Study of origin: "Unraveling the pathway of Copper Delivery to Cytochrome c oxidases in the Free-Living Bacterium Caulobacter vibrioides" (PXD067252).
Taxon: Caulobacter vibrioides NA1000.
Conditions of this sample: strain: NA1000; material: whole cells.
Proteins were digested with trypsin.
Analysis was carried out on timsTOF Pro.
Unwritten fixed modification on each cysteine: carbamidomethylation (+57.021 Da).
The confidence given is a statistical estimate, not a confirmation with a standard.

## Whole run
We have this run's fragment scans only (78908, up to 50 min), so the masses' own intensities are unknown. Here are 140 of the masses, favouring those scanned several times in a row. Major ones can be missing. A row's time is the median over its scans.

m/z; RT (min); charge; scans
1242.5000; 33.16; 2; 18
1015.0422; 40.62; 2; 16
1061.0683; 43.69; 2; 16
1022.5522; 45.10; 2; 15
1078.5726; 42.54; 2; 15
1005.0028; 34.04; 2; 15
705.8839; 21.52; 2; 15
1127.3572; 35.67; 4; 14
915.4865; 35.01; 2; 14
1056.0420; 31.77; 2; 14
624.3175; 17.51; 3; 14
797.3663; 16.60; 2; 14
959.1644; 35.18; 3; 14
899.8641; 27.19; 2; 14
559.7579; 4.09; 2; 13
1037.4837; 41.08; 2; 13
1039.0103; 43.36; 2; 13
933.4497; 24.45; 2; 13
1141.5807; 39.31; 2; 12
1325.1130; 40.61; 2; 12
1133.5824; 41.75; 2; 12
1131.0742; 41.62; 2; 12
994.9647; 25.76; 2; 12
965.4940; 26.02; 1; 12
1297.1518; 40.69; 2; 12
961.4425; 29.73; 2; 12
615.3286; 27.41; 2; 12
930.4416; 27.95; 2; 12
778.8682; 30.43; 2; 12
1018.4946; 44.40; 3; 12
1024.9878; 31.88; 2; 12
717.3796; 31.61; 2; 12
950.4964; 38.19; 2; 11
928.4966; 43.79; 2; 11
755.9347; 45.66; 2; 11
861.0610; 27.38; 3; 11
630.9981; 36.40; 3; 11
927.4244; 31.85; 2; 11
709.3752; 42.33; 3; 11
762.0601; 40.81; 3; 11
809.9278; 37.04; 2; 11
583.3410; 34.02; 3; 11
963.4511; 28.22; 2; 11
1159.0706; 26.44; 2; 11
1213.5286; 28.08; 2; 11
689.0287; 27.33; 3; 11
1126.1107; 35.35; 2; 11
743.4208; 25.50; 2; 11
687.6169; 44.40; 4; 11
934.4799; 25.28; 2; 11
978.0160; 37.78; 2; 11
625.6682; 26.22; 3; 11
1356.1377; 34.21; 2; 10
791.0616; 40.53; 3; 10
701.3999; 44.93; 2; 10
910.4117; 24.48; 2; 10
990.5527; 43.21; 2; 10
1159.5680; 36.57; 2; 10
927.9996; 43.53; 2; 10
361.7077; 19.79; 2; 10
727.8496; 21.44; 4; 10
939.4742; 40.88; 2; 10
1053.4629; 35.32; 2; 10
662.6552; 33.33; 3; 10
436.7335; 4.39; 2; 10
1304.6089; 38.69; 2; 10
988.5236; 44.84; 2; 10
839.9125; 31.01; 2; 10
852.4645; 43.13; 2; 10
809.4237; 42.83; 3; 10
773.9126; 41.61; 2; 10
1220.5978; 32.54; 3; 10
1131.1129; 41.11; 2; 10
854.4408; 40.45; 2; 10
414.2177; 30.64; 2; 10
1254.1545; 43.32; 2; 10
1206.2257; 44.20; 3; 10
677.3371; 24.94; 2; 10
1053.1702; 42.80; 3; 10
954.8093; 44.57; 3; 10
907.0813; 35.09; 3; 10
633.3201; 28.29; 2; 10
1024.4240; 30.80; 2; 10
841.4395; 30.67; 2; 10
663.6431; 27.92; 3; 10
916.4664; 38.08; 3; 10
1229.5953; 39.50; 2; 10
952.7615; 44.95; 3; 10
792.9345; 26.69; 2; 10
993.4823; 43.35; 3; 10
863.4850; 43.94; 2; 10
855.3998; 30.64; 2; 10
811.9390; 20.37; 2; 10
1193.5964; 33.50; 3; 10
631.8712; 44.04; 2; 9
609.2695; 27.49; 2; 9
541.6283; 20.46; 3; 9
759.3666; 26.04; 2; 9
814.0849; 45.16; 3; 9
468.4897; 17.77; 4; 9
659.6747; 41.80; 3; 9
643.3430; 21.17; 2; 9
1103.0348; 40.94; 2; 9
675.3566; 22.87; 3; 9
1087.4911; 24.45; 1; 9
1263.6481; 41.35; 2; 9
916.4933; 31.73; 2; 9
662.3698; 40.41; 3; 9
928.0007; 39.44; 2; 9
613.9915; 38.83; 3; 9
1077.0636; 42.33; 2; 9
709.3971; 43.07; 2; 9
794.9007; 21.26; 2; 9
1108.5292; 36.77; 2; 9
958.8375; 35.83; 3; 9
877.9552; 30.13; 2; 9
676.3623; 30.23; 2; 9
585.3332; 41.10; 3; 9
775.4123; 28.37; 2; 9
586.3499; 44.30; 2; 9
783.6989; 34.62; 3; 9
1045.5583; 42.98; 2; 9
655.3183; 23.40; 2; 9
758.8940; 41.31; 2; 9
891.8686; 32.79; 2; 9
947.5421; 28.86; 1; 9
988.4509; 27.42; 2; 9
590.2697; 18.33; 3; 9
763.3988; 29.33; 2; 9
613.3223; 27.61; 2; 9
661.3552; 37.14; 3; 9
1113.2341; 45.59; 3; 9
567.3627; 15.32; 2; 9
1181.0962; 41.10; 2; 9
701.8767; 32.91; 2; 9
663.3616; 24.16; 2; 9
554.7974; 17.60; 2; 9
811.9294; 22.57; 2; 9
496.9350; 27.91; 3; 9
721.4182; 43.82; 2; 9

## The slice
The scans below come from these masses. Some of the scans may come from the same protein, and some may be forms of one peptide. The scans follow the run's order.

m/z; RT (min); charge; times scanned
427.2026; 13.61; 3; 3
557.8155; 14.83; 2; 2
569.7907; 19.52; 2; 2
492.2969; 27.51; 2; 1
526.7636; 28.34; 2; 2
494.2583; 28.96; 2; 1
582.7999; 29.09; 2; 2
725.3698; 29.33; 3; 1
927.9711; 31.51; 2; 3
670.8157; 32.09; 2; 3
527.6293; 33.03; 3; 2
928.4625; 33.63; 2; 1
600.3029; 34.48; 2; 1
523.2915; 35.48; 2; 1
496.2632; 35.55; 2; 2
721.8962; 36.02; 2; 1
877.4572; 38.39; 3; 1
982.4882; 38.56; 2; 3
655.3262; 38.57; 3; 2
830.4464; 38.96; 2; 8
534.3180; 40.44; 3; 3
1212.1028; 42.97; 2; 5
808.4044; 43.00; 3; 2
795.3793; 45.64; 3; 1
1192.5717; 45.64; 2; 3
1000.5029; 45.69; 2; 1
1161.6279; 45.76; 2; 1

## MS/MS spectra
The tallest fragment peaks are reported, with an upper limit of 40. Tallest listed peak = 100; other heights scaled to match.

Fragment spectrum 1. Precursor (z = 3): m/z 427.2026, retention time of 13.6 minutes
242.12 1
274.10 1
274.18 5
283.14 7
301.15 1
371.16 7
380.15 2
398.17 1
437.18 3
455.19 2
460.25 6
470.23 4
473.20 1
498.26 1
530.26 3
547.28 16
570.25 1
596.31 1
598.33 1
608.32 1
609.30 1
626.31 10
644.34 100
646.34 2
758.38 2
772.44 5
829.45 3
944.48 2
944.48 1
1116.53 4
Possible sequences: {"YGDDGKPSGEVR": "confident, 99%"}
From: NAD-specific glutamate dehydrogenase GdhZ (gdhZ, A0A0H3C571)
Fragment annotation: y6 = 644.34, y5 = 547.28, internal PSGE = 371.16, y4 = 460.25, y7 = 772.44, y2 = 274.18, y11 = 1116.53, internal PSGEV = 470.23, y8 = 829.45, y10(2+) = 530.26, y9 = 944.48, internal PSG = 242.12, internal SGE = 274.10

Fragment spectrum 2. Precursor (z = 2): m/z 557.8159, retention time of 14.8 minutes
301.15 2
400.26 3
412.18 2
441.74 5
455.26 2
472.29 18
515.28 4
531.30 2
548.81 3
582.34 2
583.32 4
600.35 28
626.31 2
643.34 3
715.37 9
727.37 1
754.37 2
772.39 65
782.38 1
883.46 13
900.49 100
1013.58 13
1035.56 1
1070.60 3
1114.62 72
Possible sequences: {"TLKGDQPTVR": "confident, 99%"}
From: NAD-specific glutamate dehydrogenase GdhZ (gdhZ, A0A0H3C571)
Fragment annotation: y8 = 900.49, prec = 1114.62, y7 = 772.39, y5 = 600.35, y4 = 472.29, y9 = 1013.58, y8-17 = 883.46, y6 = 715.37, b5 = 515.28, y5-17 = 583.32, b4 = 400.26, prec-18(2+) = 548.81, b6 = 643.34, internal KGD = 301.15, b6-17 = 626.31, y4-17 = 455.26, y5-18 = 582.34

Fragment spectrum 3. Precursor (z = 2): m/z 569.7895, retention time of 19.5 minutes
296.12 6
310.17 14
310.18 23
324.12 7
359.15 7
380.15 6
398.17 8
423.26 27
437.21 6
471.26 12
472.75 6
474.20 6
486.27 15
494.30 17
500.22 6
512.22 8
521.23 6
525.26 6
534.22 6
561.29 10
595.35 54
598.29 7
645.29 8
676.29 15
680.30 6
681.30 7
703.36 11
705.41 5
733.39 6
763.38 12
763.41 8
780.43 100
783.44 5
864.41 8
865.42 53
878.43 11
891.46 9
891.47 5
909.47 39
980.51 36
Possible sequences: {"ASAEGQTALYK": "confident, 99%"}
From: NAD-specific glutamate dehydrogenase GdhZ (gdhZ, A0A0H3C571)
Fragment annotation: y7 = 780.43, y5 = 595.35, y8 = 909.47, y9 = 980.51, y3 = 423.26, y2 = 310.18, y4 = 494.30, prec-17(2+) = 561.29, y8-18 = 891.46, y7-17 = 763.41, b5-18 = 398.17, b7 = 645.29, b4 = 359.15, y10-18(2+) = 525.26

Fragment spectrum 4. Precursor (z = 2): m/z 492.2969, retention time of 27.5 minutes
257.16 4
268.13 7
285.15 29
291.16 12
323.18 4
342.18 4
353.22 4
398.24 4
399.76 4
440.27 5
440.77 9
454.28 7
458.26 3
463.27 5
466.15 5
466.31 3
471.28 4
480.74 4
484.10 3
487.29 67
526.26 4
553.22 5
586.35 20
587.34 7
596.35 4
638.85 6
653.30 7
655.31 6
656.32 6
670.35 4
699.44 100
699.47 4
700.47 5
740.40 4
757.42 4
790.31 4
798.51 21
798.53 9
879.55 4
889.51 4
Possible sequences: {"NAVIVPVGSK": "confident, 99%"}
From: NAD-specific glutamate dehydrogenase GdhZ (gdhZ, A0A0H3C571)
Fragment annotation: y7 = 699.44, y5 = 487.29, b3 = 285.15, y8 = 798.51, y6 = 586.35, y3 = 291.16, b3-17 = 268.13, b4 = 398.24, internal VPVG = 353.22, y8(2+) = 399.76, a3 = 257.16

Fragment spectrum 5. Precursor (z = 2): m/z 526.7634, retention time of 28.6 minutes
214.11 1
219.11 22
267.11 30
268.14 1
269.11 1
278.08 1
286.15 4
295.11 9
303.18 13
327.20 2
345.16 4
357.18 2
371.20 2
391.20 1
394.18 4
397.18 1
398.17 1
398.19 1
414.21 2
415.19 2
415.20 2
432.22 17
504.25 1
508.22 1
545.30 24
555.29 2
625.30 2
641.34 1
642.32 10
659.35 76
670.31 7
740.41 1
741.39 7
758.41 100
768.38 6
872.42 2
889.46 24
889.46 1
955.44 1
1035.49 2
Possible sequences: {"YMVNLEQR": "confident, 99%"}
From: NAD-specific glutamate dehydrogenase GdhZ (gdhZ, A0A0H3C571)
Fragment annotation: y6 = 758.41, y5 = 659.35, a2 = 267.11, y7 = 889.46, y4 = 545.30, y3 = 432.22, y2 = 303.18, y5-17 = 642.32, b2 = 295.11, y6-17 = 741.39, y2-17 = 286.15, b3 = 394.18, internal MVN = 345.16, y3-18 = 414.21, internal NLE = 357.18, y7-17 = 872.42, y3-17 = 415.20, y6-17(2+) = 371.20, internal VNL = 327.20, y6-18 = 740.41, b4 = 508.22, y5-18 = 641.34

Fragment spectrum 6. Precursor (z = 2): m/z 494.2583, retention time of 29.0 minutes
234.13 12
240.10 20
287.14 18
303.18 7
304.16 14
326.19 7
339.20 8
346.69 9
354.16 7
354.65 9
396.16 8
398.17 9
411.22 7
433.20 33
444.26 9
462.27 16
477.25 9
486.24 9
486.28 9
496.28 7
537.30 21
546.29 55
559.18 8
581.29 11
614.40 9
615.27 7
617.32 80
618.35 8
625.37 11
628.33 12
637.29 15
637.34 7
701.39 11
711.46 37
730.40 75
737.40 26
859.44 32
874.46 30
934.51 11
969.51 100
Possible sequences: {"QELALEER": "confident, 99%"}
From: NAD-specific glutamate dehydrogenase GdhZ (gdhZ, A0A0H3C571)
Fragment annotation: y5 = 617.32, y6 = 730.40, y4 = 546.29, y3 = 433.20, y7 = 859.44, b5-18 = 537.30, b2-18 = 240.10, y2-17 = 287.14, y2 = 304.16, b3-17 = 354.16

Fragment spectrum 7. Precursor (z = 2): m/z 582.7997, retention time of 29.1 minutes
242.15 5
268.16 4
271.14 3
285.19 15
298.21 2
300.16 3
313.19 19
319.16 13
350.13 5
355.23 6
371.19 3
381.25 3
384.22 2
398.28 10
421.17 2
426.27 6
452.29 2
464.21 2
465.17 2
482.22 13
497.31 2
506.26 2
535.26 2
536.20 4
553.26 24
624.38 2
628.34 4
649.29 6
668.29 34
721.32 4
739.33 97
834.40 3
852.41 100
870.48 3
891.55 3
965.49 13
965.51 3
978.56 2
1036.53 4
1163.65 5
Possible sequences: {"AGAILADAYDGK": "confident, 99%"}
From: NAD-specific glutamate dehydrogenase GdhZ (gdhZ, A0A0H3C571)
Fragment annotation: y8 = 852.41, y7 = 739.33, y6 = 668.29, y5 = 553.26, b4 = 313.19, a4 = 285.19, y3 = 319.16, y4 = 482.22, y9 = 965.49, a5 = 398.28, b5 = 426.27, internal DAY = 350.13, internal GAI = 242.15, y10 = 1036.53, y7-18 = 721.32, y8-18 = 834.40, internal LAD = 300.16, internal LADA = 371.19, internal ADAY = 421.17, b6 = 497.31, y4-18 = 464.21, internal AIL = 298.21

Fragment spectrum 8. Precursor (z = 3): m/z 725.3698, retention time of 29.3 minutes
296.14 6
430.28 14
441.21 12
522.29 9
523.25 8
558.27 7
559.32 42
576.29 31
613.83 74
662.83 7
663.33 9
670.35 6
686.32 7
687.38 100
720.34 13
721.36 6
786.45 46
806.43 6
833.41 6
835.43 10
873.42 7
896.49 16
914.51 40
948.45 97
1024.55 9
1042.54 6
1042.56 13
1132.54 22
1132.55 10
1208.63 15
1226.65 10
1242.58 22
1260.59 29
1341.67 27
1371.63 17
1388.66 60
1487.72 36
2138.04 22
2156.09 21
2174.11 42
Possible sequences: {"YRQQSGLDPSQQVQEAALR": "confident, 99%"}
From: NAD-specific glutamate dehydrogenase GdhZ (gdhZ, A0A0H3C571)
Fragment annotation: y6 = 687.38, b8 = 948.45, y11(2+) = 613.83, b12 = 1388.66, y7 = 786.45, y5 = 559.32, y8 = 914.51, b13 = 1487.72, b4 = 576.29, b11 = 1260.59, y12 = 1341.67, b11-18 = 1242.58, b10 = 1132.54, b12-17 = 1371.63, y8-18 = 896.49, y11-18 = 1208.63, y4 = 430.28, y9 = 1042.56, b6 = 720.34, internal PSQQ = 441.21, y11 = 1226.65, y12-17(2+) M+1 = 663.33, y9-18 = 1024.55, b9(2+) = 523.25, b12-17(2+) = 686.32, y12-17(2+) = 662.83, y6-17 = 670.35

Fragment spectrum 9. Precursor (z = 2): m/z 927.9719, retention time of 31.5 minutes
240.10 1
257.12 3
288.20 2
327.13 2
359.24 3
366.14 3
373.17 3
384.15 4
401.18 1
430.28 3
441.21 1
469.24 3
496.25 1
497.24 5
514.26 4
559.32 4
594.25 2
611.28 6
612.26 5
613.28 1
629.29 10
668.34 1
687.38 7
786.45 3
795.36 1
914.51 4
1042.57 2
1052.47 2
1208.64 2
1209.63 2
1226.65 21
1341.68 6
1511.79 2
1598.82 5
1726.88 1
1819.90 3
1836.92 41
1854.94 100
Against scan 8, this peptide measures about 319.16 Da lighter. Recurring here: that scan's y4, y5, y6, y7, y8, y9, y11 and y12. Moved by the same mass: scan 8's b4 to 257.12 (b2 here), b6 to 401.18 (b4 here), b8 to 629.29 (b6 here).
Possible sequences: {"QQSGLDPSQQVQEAALR": "confident, 99%"}
From: NAD-specific glutamate dehydrogenase GdhZ (gdhZ, A0A0H3C571)
Fragment annotation: prec = 1854.94, y11 = 1226.65, b6 = 629.29, y6 = 687.38, b6-18 = 611.28, y12 = 1341.68, b5-17 = 497.24, y15 = 1598.82, b6-17 = 612.26, b4-17 = 384.15, y8 = 914.51, y5 = 559.32, b5 = 514.26, y3 = 359.24, y4 = 430.28, internal SGLD = 373.17, y7 = 786.45, b2 = 257.12, y14 = 1511.79, y2 = 288.20, y9 = 1042.57, y11-17 = 1209.63, y11-18 = 1208.64, b3-17 = 327.13, b10-17 = 1052.47, b8-18 = 795.36, b5-18 = 496.25, y16 = 1726.88, internal PSQQ = 441.21, b4 = 401.18, b2-17 = 240.10

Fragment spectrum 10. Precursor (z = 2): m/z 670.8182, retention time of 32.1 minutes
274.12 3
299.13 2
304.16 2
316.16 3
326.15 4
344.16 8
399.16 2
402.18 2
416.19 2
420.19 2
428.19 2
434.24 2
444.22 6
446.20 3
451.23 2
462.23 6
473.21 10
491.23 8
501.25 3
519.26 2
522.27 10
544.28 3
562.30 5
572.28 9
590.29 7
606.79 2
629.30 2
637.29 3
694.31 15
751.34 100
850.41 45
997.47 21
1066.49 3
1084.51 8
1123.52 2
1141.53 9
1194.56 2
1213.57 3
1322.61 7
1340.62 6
Possible sequences: {"GAAGSFVGGDAFER": "confident, 99%"}
From: NAD-specific glutamate dehydrogenase GdhZ (gdhZ, A0A0H3C571)
Fragment annotation: y7 = 751.34, y8 = 850.41, y9 = 997.47, y6 = 694.31, y4 = 522.27, b6-18 = 473.21, b7-18 = 572.28, y11 = 1141.53, y10 = 1084.51, b5 = 344.16, b6 = 491.23, b7 = 590.29, prec = 1340.62, a7 = 562.30, b5-18 = 326.15, y5 = 637.29, y10-18 = 1066.49, a5 = 316.16, y11-18 = 1123.52, y3 = 451.23, y12-18 = 1194.56, y2 = 304.16, y12(2+) = 606.79, b8-18 = 629.30

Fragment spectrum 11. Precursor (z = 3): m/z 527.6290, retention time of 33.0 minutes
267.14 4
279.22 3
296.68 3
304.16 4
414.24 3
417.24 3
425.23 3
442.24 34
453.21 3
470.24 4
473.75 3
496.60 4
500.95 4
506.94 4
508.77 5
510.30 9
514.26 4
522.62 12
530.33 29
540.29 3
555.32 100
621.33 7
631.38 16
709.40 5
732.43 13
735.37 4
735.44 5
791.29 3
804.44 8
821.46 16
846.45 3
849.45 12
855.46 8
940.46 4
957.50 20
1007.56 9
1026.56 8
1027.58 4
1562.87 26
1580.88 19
Possible sequences: {"RVEGLPT(-h2o)NTTLLER": "probable, 85%"}
From: NAD-specific glutamate dehydrogenase GdhZ (gdhZ, A0A0H3C571)
Fragment annotation: b5 = 555.32, b4 = 442.24, y4 = 530.33, prec = 1580.88, y5 = 631.38, a8 = 821.46, y6 = 732.43, b8 = 849.45, y9 = 1026.56, y2 = 304.16, a4 = 414.24, y3 = 417.24, y7 = 846.45, b8(2+) = 425.23

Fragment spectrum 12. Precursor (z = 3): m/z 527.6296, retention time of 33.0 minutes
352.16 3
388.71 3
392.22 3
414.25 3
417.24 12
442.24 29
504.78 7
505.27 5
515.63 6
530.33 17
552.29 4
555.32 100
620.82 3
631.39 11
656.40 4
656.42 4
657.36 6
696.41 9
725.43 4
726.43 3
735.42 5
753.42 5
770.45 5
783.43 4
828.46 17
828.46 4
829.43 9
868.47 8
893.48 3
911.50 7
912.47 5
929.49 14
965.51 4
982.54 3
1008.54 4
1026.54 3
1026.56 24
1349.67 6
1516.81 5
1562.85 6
Same precursor as scan 11 and at about the same time. A modification may sit on another residue here, which would move the fragments between the two sites. The peaks in common include scan 11's b4, b5, y3, y4, y5 and y9.
Possible sequences: {"RVEGLPTNT(-h2o)TLLER": "likely, 80%", "RVEGLPTNTT(-h2o)LLER": "unlikely, 10%"}
From: NAD-specific glutamate dehydrogenase GdhZ (gdhZ, A0A0H3C571)
Fragment annotation (best match): b5 = 555.32, b4 = 442.24, y9 = 1026.56, y4 = 530.33, y7 = 828.46, y3 = 417.24, y5 = 631.39, y6-18 = 696.41, y8-18 = 911.50, y9-18(2+) = 504.78, y9-17(2+) = 505.27, b7-18 = 735.42, b7 = 753.42, y8-17 = 912.47, a7 = 725.43, y9-18 = 1008.54, a4 = 414.25

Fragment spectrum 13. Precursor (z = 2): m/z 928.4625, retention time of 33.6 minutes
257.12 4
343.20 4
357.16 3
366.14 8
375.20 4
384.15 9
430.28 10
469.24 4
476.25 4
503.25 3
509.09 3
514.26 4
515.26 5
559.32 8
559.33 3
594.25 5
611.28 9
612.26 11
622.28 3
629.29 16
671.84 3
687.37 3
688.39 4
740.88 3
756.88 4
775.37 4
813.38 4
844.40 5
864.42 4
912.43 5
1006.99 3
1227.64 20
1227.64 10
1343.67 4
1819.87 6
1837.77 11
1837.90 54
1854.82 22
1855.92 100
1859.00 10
Possible sequences: {"QQSGLDPSQQ(deam)VQEAALR": "possible, 50%", "QQSGLDPSQ(deam)QVQEAALR": "possible, 45%"}
From: NAD-specific glutamate dehydrogenase GdhZ (gdhZ, A0A0H3C571)
Fragment annotation (best match): prec = 1855.92, y11 = 1227.64, b6 = 629.29, b6-17 = 612.26, y4 = 430.28, b6-18 = 611.28, b4-17 = 384.15, y5 = 559.32, b5 = 514.26, b2 = 257.12, y14(2+) = 756.88, b8 = 813.38, y16(2+) = 864.42, y6 = 687.37, y12(2+) = 671.84

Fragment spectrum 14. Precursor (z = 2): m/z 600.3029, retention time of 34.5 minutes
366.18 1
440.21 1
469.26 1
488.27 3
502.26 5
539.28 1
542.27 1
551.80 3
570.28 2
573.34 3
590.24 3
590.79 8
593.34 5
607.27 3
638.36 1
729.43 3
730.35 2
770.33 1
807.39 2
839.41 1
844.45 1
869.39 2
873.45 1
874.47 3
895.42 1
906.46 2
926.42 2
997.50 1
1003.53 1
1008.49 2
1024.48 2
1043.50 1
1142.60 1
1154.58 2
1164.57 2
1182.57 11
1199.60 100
Possible sequences: {"RGFMDYVGVR": "probable, 90%"}
From: NAD-specific glutamate dehydrogenase GdhZ (gdhZ, A0A0H3C571)
Fragment annotation: prec = 1199.60, y5 = 593.34, b5 = 607.27, b5-17 = 590.24, b8 = 926.42, b7 = 869.39, b6 = 770.33, y9 = 1043.50, y7 = 839.41

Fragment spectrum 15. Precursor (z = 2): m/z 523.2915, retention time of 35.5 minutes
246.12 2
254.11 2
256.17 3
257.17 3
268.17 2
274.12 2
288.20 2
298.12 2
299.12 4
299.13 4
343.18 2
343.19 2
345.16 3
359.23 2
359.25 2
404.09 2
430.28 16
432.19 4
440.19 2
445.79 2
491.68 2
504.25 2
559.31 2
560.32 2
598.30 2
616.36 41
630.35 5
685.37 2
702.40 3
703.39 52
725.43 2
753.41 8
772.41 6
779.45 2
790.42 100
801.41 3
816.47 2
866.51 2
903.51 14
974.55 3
Possible sequences: {"AAISSWAALR": "confident, 99%"}
From: NAD-specific glutamate dehydrogenase GdhZ (gdhZ, A0A0H3C571)
Fragment annotation: y7 = 790.42, y6 = 703.39, y5 = 616.36, y4 = 430.28, y8 = 903.51, y7-18 = 772.41, internal SSWA = 432.19, b3 = 256.17, y9 = 974.55, internal SWA = 345.16, y6-18 = 685.37, internal SW = 274.12, y2 = 288.20, b6-18 = 598.30, b4 = 343.19, y3 = 359.25

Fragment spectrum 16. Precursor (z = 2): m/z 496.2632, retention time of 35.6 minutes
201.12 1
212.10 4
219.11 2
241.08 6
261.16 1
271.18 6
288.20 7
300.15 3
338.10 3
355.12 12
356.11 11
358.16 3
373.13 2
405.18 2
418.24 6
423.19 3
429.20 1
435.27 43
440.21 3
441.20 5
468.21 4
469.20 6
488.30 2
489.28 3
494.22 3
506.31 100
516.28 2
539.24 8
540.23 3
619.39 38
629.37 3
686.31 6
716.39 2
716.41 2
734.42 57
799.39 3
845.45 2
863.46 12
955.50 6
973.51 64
Possible sequences: {"QEDLAFLR": "confident, 99%"}
From: NAD-specific glutamate dehydrogenase GdhZ (gdhZ, A0A0H3C571)
Fragment annotation: y4 = 506.31, y6 = 734.42, y3 = 435.27, y5 = 619.39, b3-18 = 355.12, y7 = 863.46, b3-17 = 356.11, b5-18 = 539.24, y2 = 288.20, y3-17 = 418.24, b4-17 = 469.20, y2-17 = 271.18, b6-18 = 686.31, b2-17 = 241.08, b4-18 = 468.21, internal DLA = 300.15, y4-17 = 489.28, internal EDL = 358.16, b7-18 = 799.39, b5-17 = 540.23, internal AF = 219.11, y7-18 = 845.45, y6-18 = 716.41, y4-18 = 488.30, b3 = 373.13, internal FL = 261.16, internal EDLA = 429.20

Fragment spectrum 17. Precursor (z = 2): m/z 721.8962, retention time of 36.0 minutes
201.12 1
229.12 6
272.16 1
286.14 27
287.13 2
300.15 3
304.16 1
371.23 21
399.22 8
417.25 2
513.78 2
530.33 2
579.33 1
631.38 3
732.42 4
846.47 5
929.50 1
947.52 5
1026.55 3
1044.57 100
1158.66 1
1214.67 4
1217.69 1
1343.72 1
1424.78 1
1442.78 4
Against scan 11, the neutral mass is about 138.09 Da lighter. The peaks in common include scan 11's y2, y3, y4, y5, y6 and y7.
Possible sequences: {"VEGLPTNTTLLER": "confident, 99%"}
From: NAD-specific glutamate dehydrogenase GdhZ (gdhZ, A0A0H3C571)
Fragment annotation: y9 = 1044.57, b3 = 286.14, a4 = 371.23, b4 = 399.22, b2 = 229.12, y8 = 947.52, y7 = 846.47, prec = 1442.78, y11 = 1214.67, y6 = 732.42, y5 = 631.38, b10 = 1026.55, internal EGL = 300.15, y2-17 = 287.13, y9-18(2+) = 513.78, y3 = 417.25, y4 = 530.33, y10(2+) = 579.33, y2 = 304.16, a2 = 201.12, y8-18 = 929.50, y12 = 1343.72

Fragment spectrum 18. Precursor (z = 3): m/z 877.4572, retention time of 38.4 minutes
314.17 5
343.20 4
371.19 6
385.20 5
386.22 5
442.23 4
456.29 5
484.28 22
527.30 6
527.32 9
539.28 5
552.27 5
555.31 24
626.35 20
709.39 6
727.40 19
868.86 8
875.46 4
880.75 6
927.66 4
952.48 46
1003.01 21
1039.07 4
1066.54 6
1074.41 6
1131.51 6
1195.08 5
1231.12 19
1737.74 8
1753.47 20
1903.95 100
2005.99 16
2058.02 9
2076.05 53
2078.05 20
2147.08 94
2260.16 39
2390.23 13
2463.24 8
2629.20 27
Possible sequences: {"AVAELAATPGVTSEEGRQEDLAFLR": "probable, 90%"}
From: NAD-specific glutamate dehydrogenase GdhZ (gdhZ, A0A0H3C571)
Fragment annotation: y17 = 1903.95, y20 = 2147.08, y19 = 2076.05, y17(2+) = 952.48, y21 = 2260.16, b6 = 555.31, b5 = 484.28, y18(2+) = 1003.01, b7 = 626.35, b8 = 727.40, a6 = 527.32, y19-18 = 2058.02, b8-18 = 709.39, b4 = 371.19, a5 = 456.29

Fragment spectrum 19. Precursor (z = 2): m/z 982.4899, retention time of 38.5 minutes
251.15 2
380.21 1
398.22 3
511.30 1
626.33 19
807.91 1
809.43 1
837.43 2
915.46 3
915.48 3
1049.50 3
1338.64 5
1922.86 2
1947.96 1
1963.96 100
Possible sequences: {"HIFLDPNPDPAVSWAER": "probable, 90%"}
From: NAD-specific glutamate dehydrogenase GdhZ (gdhZ, A0A0H3C571)
Fragment annotation: prec = 1963.96, b5 = 626.33, y12 = 1338.64, y8 = 915.48, b3 = 398.22, b9 = 1049.50, b7 = 837.43, b2 = 251.15, b4 = 511.30, b3-18 = 380.21, a7 = 809.43

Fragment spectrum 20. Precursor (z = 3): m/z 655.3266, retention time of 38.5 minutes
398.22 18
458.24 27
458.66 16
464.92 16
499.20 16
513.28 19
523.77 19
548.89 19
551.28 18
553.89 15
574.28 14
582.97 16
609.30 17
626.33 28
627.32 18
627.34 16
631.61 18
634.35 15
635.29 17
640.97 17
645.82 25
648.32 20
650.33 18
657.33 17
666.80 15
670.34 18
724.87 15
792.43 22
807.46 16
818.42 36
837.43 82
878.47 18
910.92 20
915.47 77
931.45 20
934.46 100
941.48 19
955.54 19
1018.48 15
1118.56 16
The same neutral mass as scan 19, at another charge and at about the same time. The peaks in common include scan 19's b3, b5, b7 and y8.
Possible sequences: {"HIFLDPNPDPAVSWAER": "confident, 99%"}
From: NAD-specific glutamate dehydrogenase GdhZ (gdhZ, A0A0H3C571)
Fragment annotation: b8 = 934.46, b7 = 837.43, y8 = 915.47, y7 = 818.42, b5 = 626.33, y8(2+) = 458.24, y5 = 648.32, b12-17(2+) = 650.33, b3 = 398.22, b11(2+) = 609.30

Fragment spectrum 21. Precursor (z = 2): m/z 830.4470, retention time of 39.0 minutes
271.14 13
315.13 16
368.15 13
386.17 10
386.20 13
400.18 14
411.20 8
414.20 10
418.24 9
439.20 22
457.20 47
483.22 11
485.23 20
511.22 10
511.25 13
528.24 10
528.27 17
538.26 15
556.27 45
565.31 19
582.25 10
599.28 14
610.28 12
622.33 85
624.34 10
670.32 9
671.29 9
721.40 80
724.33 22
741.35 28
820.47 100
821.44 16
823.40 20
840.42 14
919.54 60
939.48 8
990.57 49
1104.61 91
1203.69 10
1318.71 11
Possible sequences: {"AAAGADVNAVVVGFTAAR": "confident, 99%"}
From: NAD-specific glutamate dehydrogenase GdhZ (gdhZ, A0A0H3C571)
Fragment annotation: y8 = 820.47, y11 = 1104.61, y6 = 622.33, y7 = 721.40, y9 = 919.54, y10 = 990.57, b6 = 457.20, b7 = 556.27, b9 = 741.35, b6-18 = 439.20, b9-17 = 724.33, b10-17 = 823.40, y5 = 565.31, a7 = 528.27, prec-18(2+) = 821.44, internal AGAD = 315.13, b7-18 = 538.26, b10 = 840.42, internal ADVN = 400.18, b4 = 271.14, y13 = 1318.71, y12 = 1203.69, b8 = 670.32, y4 = 418.24, b11 = 939.48

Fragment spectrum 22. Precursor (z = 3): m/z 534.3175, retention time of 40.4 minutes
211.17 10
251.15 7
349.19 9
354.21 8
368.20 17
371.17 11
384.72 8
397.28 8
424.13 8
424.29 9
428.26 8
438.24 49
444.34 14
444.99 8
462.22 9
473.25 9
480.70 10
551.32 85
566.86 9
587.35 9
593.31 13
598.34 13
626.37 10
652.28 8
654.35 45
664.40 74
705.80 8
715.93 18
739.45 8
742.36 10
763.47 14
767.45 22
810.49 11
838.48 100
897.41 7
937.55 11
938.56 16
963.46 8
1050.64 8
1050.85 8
Possible sequences: {"GLTRPELAVLLAYGK": "confident, 99%"}
From: NAD-specific glutamate dehydrogenase GdhZ (gdhZ, A0A0H3C571)
Fragment annotation: b8 = 838.48, y5 = 551.32, y6 = 664.40, y4 = 438.24, b6 = 654.35, b7 = 767.45, y13(2+) = 715.93, y7 = 763.47, a8 = 810.49, b9 = 937.55, a6 = 626.37, y3-18 = 349.19, y11(2+) = 587.35, a7 = 739.45, b10 = 1050.64, b4 = 428.26, internal LAVL = 397.28

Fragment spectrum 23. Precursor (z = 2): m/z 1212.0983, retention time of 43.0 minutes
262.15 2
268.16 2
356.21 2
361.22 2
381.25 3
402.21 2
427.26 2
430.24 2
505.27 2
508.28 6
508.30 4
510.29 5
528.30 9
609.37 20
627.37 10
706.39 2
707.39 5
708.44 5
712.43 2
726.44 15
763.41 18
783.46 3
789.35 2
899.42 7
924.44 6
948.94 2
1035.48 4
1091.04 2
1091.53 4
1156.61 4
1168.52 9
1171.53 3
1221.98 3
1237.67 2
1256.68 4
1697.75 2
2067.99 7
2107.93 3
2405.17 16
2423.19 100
Possible sequences: {"EIIATVVGNQMVNMCGPTFVSR": "confident, 99%"}
From: NAD-specific glutamate dehydrogenase GdhZ (gdhZ, A0A0H3C571)
Fragment annotation: prec = 2423.19, b6-18 = 609.37, y7 = 763.41, b7 = 726.44, b6 = 627.37, y10 = 1168.52, b5 = 528.30, y19 = 2067.99, y4 = 508.28, b7-18 = 708.44, b5-18 = 510.29, y20(2+) M+1 = 1091.53, b11 = 1156.61, b8 = 783.46, b4 = 427.26, y6 = 706.39, y3 = 361.22, y20(2+) = 1091.04, y2 = 262.15, y15 = 1697.75, b12-18 = 1237.67

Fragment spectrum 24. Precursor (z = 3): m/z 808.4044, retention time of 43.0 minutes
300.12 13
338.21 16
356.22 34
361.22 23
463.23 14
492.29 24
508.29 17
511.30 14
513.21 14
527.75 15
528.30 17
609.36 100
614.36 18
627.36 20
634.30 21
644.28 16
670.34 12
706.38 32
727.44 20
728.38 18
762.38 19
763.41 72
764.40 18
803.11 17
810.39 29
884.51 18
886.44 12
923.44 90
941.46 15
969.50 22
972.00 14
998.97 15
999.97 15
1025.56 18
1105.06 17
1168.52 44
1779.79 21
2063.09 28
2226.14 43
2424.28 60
The same neutral mass as scan 23, in a different charge state and at about the same time. Recurring here: that scan's b5, y3, y4, y7 and y10.
Possible sequences: {"EIIATVVGNQMVNMCGPTFVSR": "confident, 99%"}
From: NAD-specific glutamate dehydrogenase GdhZ (gdhZ, A0A0H3C571)
Fragment annotation: b6-18 = 609.36, y8 = 923.44, y7 = 763.41, y10 = 1168.52, b3 = 356.22, y3 = 361.22, y16-17 = 1779.79, y11(2+) = 634.30, b10 = 1025.56, y4 = 508.29, b5 = 528.30, b3-18 = 338.21, y9(2+) = 527.75, y18(2+) = 998.97

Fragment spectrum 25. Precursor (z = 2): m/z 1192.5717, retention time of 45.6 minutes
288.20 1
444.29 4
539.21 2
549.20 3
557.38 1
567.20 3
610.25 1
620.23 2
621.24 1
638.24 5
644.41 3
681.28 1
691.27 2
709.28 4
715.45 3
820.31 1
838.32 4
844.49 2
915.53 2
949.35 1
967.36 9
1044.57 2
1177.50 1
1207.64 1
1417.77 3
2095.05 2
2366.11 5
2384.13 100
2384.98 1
Possible sequences: {"SSDGGYAAEEPLYEAEASLGVLR": "confident, 99%"}
From: NAD-specific glutamate dehydrogenase GdhZ (gdhZ, A0A0H3C571)
Fragment annotation: prec = 2384.13, b10 = 967.36, b7 = 638.24, b8 = 709.28, b9 = 838.32, y4 = 444.29, y6 = 644.41, y7 = 715.45, y13 = 1417.77, b6-18 = 549.20, b6 = 567.20, y10 = 1044.57, y9 = 915.53, a6 = 539.21, y8 = 844.49, y20 = 2095.05, b7-18 = 620.23, b8-18 = 691.27, y5 = 557.38, y11 = 1207.64, b12 = 1177.50, y2 = 288.20, b10-18 = 949.35, a7 = 610.25, a8 = 681.28, b9-18 = 820.31

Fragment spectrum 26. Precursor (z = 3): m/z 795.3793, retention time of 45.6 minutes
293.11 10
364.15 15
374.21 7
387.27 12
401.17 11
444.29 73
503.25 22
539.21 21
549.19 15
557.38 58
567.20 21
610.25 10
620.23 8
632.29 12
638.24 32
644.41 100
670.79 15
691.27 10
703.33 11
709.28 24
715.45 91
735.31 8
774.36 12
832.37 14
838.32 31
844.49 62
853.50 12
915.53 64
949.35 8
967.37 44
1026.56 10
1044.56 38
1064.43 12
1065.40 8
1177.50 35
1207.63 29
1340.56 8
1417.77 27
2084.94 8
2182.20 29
The same neutral mass as scan 25, in a different charge state and at about the same time. Shared peaks include scan 25's y5, y6, y7, y8, y9, y10, y11 and y13.
Possible sequences: {"SSDGGYAAEEPLYEAEASLGVLR": "confident, 99%"}
From: NAD-specific glutamate dehydrogenase GdhZ (gdhZ, A0A0H3C571)
Fragment annotation: y6 = 644.41, y7 = 715.45, y4 = 444.29, y9 = 915.53, y8 = 844.49, y5 = 557.38, b10 = 967.37, y10 = 1044.56, b12 = 1177.50, b7 = 638.24, b9 = 838.32, y11 = 1207.63, y13 = 1417.77, b8 = 709.28, internal EPLY = 503.25, a6 = 539.21, b6 = 567.20, b6-18 = 549.19, internal YEA = 364.15, b11 = 1064.43, y3 = 387.27, internal AAEE = 401.17, internal PLYEAE = 703.33, internal YE = 293.11, y10-18 = 1026.56, a7 = 610.25, b8-18 = 691.27, b13 = 1340.56, b10-18 = 949.35, b7-18 = 620.23, internal PLY = 374.21

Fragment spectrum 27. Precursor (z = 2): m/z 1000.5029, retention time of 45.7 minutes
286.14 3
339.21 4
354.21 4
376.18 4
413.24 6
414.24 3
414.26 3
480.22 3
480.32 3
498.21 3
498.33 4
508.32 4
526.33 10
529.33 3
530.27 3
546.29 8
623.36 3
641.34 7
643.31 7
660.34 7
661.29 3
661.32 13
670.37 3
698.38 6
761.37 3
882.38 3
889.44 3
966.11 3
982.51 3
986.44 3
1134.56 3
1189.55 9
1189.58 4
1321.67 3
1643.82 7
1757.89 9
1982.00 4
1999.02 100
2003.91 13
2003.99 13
Possible sequences: {"EILGIDGLWDQVN(deam)GLDNK": "probable, 95%"}
From: NAD-specific glutamate dehydrogenase GdhZ (gdhZ, A0A0H3C571)
Fragment annotation: y6 = 661.32, b5 = 526.33, y16 = 1757.89, y10 = 1189.55, y5 = 546.29, y6-18 = 643.31, b4 = 413.24, b7 = 698.38, a5 = 498.33, y3 = 376.18, b5-18 = 508.32, internal GID = 286.14, y9-17 = 986.44, b12-18 = 1321.67

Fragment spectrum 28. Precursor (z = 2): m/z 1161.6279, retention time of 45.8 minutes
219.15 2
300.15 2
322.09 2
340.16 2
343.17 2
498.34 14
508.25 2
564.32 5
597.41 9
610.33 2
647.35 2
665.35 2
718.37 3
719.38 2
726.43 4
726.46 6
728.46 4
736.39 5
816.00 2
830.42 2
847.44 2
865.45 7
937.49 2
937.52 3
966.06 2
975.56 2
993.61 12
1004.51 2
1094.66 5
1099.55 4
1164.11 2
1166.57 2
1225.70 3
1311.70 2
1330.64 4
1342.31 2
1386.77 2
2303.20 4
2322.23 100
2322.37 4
Possible sequences: {"FVGLFTAEAYETPAVEVPLIR": "confident, 99%"}
From: NAD-specific glutamate dehydrogenase GdhZ (gdhZ, A0A0H3C571)
Fragment annotation: prec = 2322.23, y4 = 498.34, y9 = 993.61, y5 = 597.41, b8 = 865.45, y6 = 726.46, y10 = 1094.66, b5 = 564.32, b10 = 1099.55, b6-18 = 647.35, a2 = 219.15, b8-18 = 847.44, y12 = 1386.77

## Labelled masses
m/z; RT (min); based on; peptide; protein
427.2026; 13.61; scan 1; YGDDGKPSGEVR; gdhZ
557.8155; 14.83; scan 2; TLKGDQPTVR; gdhZ
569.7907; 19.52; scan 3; ASAEGQTALYK; gdhZ
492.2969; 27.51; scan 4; NAVIVPVGSK; gdhZ
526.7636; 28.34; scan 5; YMVNLEQR; gdhZ
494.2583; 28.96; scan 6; QELALEER; gdhZ
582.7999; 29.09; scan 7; AGAILADAYDGK; gdhZ
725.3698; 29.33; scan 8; YRQQSGLDPSQQVQEAALR; gdhZ
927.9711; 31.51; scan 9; QQSGLDPSQQVQEAALR; gdhZ
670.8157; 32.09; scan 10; GAAGSFVGGDAFER; gdhZ
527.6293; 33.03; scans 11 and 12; RVEGLPT(-h2o)NTTLLER; gdhZ
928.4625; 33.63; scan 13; QQSGLDPSQQ(deam)VQEAALR (site uncertain); gdhZ
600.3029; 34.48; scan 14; RGFMDYVGVR; gdhZ
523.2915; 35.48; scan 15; AAISSWAALR; gdhZ
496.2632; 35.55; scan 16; QEDLAFLR; gdhZ
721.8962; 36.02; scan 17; VEGLPTNTTLLER; gdhZ
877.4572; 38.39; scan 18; AVAELAATPGVTSEEGRQEDLAFLR; gdhZ
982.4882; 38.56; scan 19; HIFLDPNPDPAVSWAER; gdhZ
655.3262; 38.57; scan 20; HIFLDPNPDPAVSWAER; gdhZ
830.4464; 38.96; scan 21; AAAGADVNAVVVGFTAAR; gdhZ
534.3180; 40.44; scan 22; GLTRPELAVLLAYGK; gdhZ
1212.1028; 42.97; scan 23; EIIATVVGNQMVNMCGPTFVSR; gdhZ
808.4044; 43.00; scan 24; EIIATVVGNQMVNMCGPTFVSR; gdhZ
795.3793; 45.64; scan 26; SSDGGYAAEEPLYEAEASLGVLR; gdhZ
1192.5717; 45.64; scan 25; SSDGGYAAEEPLYEAEASLGVLR; gdhZ
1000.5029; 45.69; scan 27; EILGIDGLWDQVN(deam)GLDNK; gdhZ
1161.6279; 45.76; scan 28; FVGLFTAEAYETPAVEVPLIR; gdhZ

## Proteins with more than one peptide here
- Scans 1, 2, 3, 4, 5, 6, 7, 8, 9, 10, 11, 12, 13, 14, 15, 16, 17, 18, 19, 20, 21, 22, 23, 24, 25, 26, 27 and 28: 23 peptides of NAD-specific glutamate dehydrogenase GdhZ (gdhZ, A0A0H3C571). These scans cover residues 25-32, 68-77, 177-201, 221-243, 287-296, 298-330, 420-431, 660-678, 828-837, 1001-1017, 1227-1234, 1240-1253, 1259-1273, 1318-1339, 1342-1388, 1506-1519 and 1558-1567 of its 1607 residues.